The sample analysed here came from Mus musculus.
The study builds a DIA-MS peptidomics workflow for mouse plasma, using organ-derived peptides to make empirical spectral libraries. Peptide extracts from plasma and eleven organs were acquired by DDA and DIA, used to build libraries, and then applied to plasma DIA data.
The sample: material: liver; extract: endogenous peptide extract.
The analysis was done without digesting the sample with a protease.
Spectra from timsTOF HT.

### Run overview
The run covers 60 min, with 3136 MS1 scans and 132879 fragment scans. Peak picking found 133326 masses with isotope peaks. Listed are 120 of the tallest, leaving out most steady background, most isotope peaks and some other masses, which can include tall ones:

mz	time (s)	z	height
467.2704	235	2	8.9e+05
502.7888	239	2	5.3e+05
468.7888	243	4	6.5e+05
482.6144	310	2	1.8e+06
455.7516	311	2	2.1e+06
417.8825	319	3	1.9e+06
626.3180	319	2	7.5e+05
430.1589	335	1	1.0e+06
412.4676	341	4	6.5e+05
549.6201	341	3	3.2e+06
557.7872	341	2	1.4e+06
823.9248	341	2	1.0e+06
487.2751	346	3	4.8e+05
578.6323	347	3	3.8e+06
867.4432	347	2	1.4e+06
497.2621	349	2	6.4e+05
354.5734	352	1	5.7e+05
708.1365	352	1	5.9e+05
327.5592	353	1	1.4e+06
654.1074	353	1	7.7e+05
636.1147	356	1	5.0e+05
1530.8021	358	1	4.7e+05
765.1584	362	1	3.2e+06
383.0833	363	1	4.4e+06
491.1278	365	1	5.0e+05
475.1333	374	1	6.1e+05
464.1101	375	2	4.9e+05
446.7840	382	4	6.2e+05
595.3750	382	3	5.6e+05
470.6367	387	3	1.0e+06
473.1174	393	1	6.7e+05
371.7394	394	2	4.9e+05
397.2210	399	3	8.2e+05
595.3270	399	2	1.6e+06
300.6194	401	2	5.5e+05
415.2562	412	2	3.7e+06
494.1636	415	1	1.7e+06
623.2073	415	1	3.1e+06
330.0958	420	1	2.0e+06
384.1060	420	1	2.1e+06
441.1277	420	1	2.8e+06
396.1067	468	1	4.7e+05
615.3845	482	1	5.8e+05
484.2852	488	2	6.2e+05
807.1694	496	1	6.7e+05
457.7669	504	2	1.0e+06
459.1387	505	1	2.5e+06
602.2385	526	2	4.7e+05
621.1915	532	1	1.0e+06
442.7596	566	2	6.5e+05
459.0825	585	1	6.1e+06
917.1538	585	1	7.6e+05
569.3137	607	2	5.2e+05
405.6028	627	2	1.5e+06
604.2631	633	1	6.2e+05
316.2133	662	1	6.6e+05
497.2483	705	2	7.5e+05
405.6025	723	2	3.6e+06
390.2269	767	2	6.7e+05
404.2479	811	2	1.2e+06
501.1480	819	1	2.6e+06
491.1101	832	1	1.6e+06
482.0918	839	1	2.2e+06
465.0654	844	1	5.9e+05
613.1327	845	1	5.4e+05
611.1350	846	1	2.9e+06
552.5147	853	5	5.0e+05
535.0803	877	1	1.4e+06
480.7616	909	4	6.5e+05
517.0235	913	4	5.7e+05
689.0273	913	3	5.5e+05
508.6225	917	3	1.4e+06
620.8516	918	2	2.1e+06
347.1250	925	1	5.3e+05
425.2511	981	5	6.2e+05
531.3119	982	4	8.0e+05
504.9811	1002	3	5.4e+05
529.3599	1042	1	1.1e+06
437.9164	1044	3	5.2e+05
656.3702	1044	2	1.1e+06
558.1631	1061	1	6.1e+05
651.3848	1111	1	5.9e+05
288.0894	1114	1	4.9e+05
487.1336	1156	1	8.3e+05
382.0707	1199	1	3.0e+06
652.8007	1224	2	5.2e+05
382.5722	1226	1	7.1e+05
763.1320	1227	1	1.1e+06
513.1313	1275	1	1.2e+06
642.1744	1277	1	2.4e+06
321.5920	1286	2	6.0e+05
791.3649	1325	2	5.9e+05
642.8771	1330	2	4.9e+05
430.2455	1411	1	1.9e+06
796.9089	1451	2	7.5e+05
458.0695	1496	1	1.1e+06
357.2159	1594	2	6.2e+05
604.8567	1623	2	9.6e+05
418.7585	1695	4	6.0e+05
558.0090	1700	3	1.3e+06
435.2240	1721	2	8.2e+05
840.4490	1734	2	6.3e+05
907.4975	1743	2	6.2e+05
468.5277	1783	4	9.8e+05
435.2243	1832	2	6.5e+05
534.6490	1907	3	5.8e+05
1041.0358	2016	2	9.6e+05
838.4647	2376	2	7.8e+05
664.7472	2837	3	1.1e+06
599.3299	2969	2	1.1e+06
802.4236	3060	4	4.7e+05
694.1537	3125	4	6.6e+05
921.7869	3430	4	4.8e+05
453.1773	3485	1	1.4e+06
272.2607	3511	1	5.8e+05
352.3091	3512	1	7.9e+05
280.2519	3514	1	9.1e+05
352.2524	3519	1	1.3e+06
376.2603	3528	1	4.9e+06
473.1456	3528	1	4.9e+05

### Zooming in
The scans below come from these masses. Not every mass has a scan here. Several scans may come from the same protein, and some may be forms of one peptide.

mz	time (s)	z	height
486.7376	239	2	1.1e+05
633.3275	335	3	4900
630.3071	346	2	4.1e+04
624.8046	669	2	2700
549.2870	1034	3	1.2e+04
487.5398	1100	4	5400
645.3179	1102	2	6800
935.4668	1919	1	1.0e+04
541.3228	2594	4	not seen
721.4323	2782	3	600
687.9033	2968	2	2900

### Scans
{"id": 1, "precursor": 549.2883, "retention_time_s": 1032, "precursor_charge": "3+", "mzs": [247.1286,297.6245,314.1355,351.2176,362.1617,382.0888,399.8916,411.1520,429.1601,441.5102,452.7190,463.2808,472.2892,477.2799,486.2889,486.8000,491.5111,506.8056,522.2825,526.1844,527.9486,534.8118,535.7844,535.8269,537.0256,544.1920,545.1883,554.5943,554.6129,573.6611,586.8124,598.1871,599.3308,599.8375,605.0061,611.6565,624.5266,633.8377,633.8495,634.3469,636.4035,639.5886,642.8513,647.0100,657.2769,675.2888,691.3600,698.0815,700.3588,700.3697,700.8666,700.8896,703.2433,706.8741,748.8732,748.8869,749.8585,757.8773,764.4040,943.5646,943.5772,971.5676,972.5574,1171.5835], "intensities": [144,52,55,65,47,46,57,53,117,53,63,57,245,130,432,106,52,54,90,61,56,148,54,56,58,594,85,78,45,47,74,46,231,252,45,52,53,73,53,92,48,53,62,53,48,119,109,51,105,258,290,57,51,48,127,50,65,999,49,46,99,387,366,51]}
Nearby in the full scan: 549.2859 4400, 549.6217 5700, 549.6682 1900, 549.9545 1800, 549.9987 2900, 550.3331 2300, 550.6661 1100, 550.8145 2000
Labelled peaks:
y2 +DL	247.1286
y3 +D	362.1617
y6 +PES	675.2888
b9	971.5676
b9 2+	486.2889
b10 2+ +P	534.8118
b11 2+ +E	599.3308
b12 2+ +S	642.8513
b13 2+ +D	700.3588
b14 2+ +D	757.8773
y6-H2O	657.2769
b9-H2O 2+	477.2799
b12-H2O 2+	633.8495
b12-NH3 2+	634.3469
b13-H2O 2+	691.3600
b14-H2O 2+	748.8732
a9	943.5646
int PES	314.1355
int PESD	429.1601
int PESDD	544.1920
b11 2+ iso1	599.8375
Candidate: SLRKNSATIPESDDL - 90%
Protein: Histidine ammonia-lyase (Hal, P35492)

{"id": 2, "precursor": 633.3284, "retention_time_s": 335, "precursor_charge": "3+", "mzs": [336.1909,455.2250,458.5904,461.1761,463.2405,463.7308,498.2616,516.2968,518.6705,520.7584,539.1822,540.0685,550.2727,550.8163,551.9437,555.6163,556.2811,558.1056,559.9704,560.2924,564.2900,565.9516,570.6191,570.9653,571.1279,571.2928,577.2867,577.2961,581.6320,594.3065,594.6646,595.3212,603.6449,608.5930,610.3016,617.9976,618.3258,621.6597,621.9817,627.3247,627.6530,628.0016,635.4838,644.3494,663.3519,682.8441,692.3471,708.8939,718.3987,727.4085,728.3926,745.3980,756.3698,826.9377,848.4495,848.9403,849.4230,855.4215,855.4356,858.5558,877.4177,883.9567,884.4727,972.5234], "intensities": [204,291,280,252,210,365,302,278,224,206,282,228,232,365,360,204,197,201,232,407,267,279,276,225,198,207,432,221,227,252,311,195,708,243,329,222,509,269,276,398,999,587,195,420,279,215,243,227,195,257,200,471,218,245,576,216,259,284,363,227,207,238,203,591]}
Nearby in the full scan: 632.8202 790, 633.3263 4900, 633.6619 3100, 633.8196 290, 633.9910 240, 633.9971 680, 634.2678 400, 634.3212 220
Labelled peaks:
y5	516.2968
y6 +Q	644.3494
y7 +T	745.3980
y9 +NI	972.5234
y10 2+ +K	550.8163
y15 2+	848.4495
y16 2+ +A	883.9567
b8 2+	463.7308
b9 2+ +N	520.7584
b10 2+ +I	577.2961
b15 2+	855.4356
y13-NH3 2+	718.3987
b8-NH3 2+	455.2250
b12-H2O 2+	682.8441
parent-H2O 3+	627.3247
parent-NH3 3+	627.6530
Candidate: MANEKHSKNITQRGNVA - 99%
Protein: Stress-associated endoplasmic reticulum protein 1 (Serp1, Q9Z1W5) (or a close relative)

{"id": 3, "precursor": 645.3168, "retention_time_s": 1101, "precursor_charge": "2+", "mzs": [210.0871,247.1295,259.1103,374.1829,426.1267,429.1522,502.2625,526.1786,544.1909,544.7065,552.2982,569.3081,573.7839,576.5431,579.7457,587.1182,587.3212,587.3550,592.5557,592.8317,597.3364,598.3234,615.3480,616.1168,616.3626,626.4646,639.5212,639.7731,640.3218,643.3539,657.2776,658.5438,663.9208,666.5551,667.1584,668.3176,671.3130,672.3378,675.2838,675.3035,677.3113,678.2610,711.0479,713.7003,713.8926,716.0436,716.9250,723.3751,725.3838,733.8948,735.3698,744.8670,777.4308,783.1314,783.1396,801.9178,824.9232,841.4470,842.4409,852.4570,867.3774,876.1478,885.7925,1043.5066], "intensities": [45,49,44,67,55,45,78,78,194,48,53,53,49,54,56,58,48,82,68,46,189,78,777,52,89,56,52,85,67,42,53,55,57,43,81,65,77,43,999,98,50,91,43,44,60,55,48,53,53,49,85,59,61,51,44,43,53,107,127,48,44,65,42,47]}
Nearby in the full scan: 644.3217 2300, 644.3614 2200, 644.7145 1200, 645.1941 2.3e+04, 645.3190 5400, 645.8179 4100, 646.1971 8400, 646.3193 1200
Compared with scan 1, the neutral mass is about 356.22 Da lighter. Recurring here: that scan's y2 and y6. Shifted by that mass: scan 1's b9 to 615.3480 (b6 here).
Labelled peaks:
y2 +DL	247.1295
y6	675.2838
b5	502.2625
b6 +I	615.3480
b8 +PE	841.4470
b10 +SD	1043.5066
y6-H2O	657.2776
b6-H2O	597.3364
b6-NH3	598.3234
a6	587.3550
int PESDD	544.1909
Candidate: KNSATIPESDDL - 90%
Protein: Histidine ammonia-lyase (Hal, P35492)

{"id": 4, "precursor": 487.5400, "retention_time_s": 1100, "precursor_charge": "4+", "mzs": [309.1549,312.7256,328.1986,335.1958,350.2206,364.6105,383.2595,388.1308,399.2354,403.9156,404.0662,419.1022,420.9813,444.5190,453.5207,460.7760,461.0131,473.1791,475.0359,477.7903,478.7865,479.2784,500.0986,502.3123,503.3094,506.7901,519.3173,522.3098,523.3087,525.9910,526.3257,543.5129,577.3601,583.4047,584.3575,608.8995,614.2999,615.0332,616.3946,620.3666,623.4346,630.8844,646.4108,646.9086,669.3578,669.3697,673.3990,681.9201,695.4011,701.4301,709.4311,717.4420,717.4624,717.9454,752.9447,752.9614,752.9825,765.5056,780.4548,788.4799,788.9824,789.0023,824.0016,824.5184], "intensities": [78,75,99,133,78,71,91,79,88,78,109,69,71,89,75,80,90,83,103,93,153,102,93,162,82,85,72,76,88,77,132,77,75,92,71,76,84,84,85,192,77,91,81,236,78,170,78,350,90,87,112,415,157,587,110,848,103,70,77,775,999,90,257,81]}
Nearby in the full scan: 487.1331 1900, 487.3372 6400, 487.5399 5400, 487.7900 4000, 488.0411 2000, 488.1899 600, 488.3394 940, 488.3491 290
Labelled peaks:
y4	522.3098
y5 +F	669.3697
y5 2+	335.1958
y6 2+ +K	399.2354
y10 2+	646.4108
y11 2+ +A	681.9201
y12 2+ +A	717.4420
y13 2+ +A	752.9614
y13 3+	502.3123
y14 2+ +A	788.4799
y14 3+	525.9910
y15 2+ +A	824.0016
y6-NH3	780.4548
y11-NH3 2+	673.3990
b13-H2O 2+	630.8844
int PRIKK	623.4346
y14 3+ iso1	526.3257
y12 2+ iso1	717.9454
y14 2+ iso1	788.9824
Candidate: AQTAAAAAPRIKKFAIYR - 99%
Protein: Succinate dehydrogenase [ubiquinone] iron-sulfur subunit, mitochondrial (Sdhb, Q9CQA3)

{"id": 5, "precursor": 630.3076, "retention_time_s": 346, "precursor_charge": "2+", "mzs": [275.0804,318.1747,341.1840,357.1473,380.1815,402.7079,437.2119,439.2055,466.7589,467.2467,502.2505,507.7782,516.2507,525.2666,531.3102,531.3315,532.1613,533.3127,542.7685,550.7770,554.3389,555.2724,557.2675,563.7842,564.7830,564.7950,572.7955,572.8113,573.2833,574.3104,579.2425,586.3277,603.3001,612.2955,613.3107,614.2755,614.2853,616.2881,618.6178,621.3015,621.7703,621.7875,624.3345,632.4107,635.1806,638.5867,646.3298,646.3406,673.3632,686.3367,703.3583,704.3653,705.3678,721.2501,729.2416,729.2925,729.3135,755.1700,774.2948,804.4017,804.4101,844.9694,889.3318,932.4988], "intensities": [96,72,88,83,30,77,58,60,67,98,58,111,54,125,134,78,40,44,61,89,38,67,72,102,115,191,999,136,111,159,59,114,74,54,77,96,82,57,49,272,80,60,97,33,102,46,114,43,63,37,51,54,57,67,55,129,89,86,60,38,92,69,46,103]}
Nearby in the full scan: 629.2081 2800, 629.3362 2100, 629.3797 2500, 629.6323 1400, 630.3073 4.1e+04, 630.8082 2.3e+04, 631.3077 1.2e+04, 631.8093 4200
Labelled peaks:
y4	531.3102
y5 +D	646.3298
y6 +G	703.3583
y7 +T	804.4017
y7 2+	402.7079
y8 +K	932.4988
y8 2+	466.7589
y10 2+ +PD	572.7955
b5	557.2675
b6 +G	614.2755
b7 +D	729.3135
y6-NH3	686.3367
y10-H2O 2+	563.7842
parent-H2O 2+	621.3015
parent-NH3 2+	621.7875
int PDK	341.1840
int PDKTGD	614.2853
Candidate: DPDKTGDKPRM - 99%
Protein: Succinate dehydrogenase [ubiquinone] iron-sulfur subunit, mitochondrial (Sdhb, Q9CQA3)

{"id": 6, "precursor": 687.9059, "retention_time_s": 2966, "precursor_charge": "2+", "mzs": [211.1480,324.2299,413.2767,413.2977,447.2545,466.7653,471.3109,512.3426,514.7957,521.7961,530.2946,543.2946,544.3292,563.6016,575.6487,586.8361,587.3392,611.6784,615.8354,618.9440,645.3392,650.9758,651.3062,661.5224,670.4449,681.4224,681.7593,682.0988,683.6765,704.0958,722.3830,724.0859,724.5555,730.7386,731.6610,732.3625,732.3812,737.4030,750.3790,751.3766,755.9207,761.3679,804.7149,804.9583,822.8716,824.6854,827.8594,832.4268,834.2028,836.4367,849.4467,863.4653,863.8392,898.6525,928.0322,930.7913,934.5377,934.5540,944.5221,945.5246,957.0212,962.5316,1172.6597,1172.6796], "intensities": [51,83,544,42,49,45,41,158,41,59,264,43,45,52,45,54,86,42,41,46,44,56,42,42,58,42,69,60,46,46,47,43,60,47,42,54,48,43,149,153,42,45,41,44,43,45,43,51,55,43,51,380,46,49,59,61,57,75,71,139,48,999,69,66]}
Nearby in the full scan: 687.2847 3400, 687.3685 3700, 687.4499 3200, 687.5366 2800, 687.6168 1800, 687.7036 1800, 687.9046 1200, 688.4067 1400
Labelled peaks:
y4	413.2767
y5 +V	512.3426
b6	651.3062
b7 +V	750.3790
b8 +L	863.4653
b9 +V	962.5316
b10 2+ +P	530.2946
b11 +L	1172.6597
b11 2+	586.8361
b7-H2O	732.3625
b9-H2O	944.5221
a7	722.3830
a9	934.5377
int PLL	324.2299
Candidate: SSNKFSVLVPLLA - 98%
Protein: Peroxisomal coenzyme A diphosphatase NUDT7 (Nudt7, Q99P30)

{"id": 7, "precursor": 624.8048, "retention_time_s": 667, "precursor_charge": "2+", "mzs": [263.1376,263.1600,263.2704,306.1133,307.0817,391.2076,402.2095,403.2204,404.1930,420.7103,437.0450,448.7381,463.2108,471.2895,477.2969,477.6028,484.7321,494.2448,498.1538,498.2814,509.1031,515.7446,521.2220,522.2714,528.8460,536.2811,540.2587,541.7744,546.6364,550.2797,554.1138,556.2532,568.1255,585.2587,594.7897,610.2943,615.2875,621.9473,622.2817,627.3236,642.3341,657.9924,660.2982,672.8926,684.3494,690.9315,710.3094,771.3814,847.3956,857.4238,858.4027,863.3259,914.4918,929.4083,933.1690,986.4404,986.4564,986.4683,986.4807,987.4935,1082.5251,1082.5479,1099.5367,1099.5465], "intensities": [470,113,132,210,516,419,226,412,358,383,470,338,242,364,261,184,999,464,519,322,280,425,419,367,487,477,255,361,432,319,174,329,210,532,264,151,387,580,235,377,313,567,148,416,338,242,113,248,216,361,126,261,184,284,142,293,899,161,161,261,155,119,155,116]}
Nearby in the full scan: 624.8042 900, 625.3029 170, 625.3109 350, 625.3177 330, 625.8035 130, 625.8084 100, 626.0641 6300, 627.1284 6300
Labelled peaks:
y2 +LM	263.1376
y3 +Q	391.2076
y6 +GSS	622.2817
y8 +PQ	847.3956
b4	402.2095
b6 +PQ	627.3236
b7 +G	684.3494
b8 +S	771.3814
b9 +S	858.4027
b10 +Q	986.4683
b11 +L	1099.5465
b11 2+	550.2797
b6-NH3	610.2943
b10-H2O 2+	484.7321
b11-NH3	1082.5251
b11-NH3 2+	541.7744
Candidate: GTSRPQGSSQLM - 99%
Protein: ELL-associated factor 1 (Eaf1, Q9D4C5)

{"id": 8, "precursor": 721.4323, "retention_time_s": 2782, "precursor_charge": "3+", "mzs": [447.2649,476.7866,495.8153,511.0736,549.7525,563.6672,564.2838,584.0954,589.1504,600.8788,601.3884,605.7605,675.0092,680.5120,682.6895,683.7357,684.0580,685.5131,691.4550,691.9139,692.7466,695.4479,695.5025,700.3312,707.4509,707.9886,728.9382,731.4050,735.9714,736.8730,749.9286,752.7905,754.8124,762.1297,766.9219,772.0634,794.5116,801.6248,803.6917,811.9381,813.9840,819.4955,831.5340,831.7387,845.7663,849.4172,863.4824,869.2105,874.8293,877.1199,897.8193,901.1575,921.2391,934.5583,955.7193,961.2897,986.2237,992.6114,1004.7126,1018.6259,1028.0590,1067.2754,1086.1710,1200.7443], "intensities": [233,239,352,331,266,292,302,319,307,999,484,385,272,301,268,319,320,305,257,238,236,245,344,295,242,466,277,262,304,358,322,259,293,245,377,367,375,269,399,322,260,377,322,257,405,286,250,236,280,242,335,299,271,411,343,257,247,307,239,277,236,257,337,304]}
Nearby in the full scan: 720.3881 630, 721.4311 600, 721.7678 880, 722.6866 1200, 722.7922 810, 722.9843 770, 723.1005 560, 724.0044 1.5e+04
Labelled peaks:
y9 2+	495.8153
y11 +PL	1200.7443
y11 2+	600.8788
b5	564.2838
b8 +SVL	863.4824
b16 2+	813.9840
b18 2+ +KL	934.5583
Candidate: SSNKFSVLVPLLARGGKLYL - 90%
Protein: Peroxisomal coenzyme A diphosphatase NUDT7 (Nudt7, Q99P30)

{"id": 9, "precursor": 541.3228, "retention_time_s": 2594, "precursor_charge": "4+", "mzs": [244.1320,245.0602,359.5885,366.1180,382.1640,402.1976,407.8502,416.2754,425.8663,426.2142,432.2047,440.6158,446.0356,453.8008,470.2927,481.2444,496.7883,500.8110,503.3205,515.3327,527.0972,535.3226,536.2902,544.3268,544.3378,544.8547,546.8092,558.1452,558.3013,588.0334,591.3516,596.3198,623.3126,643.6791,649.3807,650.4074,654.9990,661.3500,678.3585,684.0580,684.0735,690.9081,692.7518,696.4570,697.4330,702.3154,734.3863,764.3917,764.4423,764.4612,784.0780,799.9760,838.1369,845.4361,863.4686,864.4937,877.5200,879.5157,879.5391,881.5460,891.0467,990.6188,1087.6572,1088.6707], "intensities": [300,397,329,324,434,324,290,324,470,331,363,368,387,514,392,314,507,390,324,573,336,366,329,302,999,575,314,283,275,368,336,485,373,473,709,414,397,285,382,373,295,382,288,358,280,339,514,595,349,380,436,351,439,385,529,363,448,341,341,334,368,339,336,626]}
Labelled peaks:
y7	764.4423
y8 +L	877.5200
y9 +L	990.6188
y10 +P	1087.6572
y10 2+	544.3378
y12 2+ +LV	650.4074
b4	402.1976
b7 +KFS	764.3917
b8 +V	863.4686
b8-H2O	845.4361
b13-H2O 2+	690.9081
Candidate: LSSNKFSVLVPLLARGGKLY - 90%
Protein: Peroxisomal coenzyme A diphosphatase NUDT7 (Nudt7, Q99P30)

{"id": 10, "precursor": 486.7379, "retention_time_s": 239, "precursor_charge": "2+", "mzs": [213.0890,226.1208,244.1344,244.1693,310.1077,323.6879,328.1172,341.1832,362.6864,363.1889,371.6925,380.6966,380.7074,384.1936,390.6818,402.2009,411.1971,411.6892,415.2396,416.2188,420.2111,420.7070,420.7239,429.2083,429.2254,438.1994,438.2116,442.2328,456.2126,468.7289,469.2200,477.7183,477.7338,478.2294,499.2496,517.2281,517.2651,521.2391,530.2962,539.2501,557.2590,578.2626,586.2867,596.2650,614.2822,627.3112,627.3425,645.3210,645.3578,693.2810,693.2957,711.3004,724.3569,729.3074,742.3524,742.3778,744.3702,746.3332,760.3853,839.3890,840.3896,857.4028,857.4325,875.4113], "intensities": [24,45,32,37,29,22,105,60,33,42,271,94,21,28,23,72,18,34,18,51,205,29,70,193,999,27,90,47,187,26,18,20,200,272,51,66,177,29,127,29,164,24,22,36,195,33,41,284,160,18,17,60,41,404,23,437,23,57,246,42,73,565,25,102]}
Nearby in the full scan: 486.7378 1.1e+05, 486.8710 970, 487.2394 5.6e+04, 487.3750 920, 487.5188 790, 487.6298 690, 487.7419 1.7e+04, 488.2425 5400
Against scan 5, this peptide measures about 287.14 Da lighter. The peaks in common include scan 5's b5, b6 and b7. Moved by the same mass, divided by the ion's charge: scan 5's y4 to 244.1693 (y2 here), y6 to 416.2188 (y4 here), y7 to 517.2651 (y5 here), y8 to 645.3578 (y6 here), y10 2+ to 429.2254 (y8 2+ here).
Labelled peaks:
y2 +KP	244.1693
y4 +GD	416.2188
y5 +T	517.2651
y6 +K	645.3578
y7 +D	760.3853
y7 2+	380.6966
y8 +P	857.4325
y8 2+	429.2254
b2 +DP	213.0890
b3 +D	328.1172
b4 +K	456.2126
b5 +T	557.2590
b6 +G	614.2822
b7 +D	729.3074
b8 +K	857.4028
b8 2+	429.2083
y3-H2O	341.1832
y5-H2O	499.2496
y6-H2O	627.3425
y7-H2O	742.3778
y7-H2O 2+	371.6925
y8-H2O 2+	420.2111
y8-NH3 2+	420.7070
b3-H2O	310.1077
b4-H2O	438.1994
b5-H2O	539.2501
b6-H2O	596.2650
b7-H2O	711.3004
b8-H2O	839.3890
b8-NH3	840.3896
a6	586.2867
parent-H2O 2+	477.7338
parent-NH3 2+	478.2294
int DKTG	402.2009
int PDKT	442.2328
Candidate: DPDKTGDKP - 99%
Protein: Succinate dehydrogenase [ubiquinone] iron-sulfur subunit, mitochondrial (Sdhb, Q9CQA3)

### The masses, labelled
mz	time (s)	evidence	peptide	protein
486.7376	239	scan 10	DPDKTGDKP	Sdhb
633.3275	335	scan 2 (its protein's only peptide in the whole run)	MANEKHSKNITQRGNVA	Serp1 (or a close relative) (rests on one peptide)
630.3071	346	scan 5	DPDKTGDKPRM	Sdhb
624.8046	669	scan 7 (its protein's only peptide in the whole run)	GTSRPQGSSQLM	Eaf1 (rests on one peptide)
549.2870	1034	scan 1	SLRKNSATIPESDDL	Hal
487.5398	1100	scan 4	AQTAAAAAPRIKKFAIYR	Sdhb
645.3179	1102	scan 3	KNSATIPESDDL	Hal
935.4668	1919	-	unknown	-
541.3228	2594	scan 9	LSSNKFSVLVPLLARGGKLY	Nudt7
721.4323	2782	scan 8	SSNKFSVLVPLLARGGKLYL	Nudt7
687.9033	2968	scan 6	SSNKFSVLVPLLA	Nudt7

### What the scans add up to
- Scans 1 and 3: 2 peptides of Histidine ammonia-lyase (Hal, P35492). These scans cover residues 643-657 of its 657 residues.
- Scans 4, 5 and 10: 3 peptides of Succinate dehydrogenase [ubiquinone] iron-sulfur subunit, mitochondrial (Sdhb, Q9CQA3). These scans cover residues 31-48 and 50-60 of its 282 residues.
- Scans 6, 8 and 9: 3 peptides of Peroxisomal coenzyme A diphosphatase NUDT7 (Nudt7, Q99P30). These scans cover residues 35-55 of its 236 residues.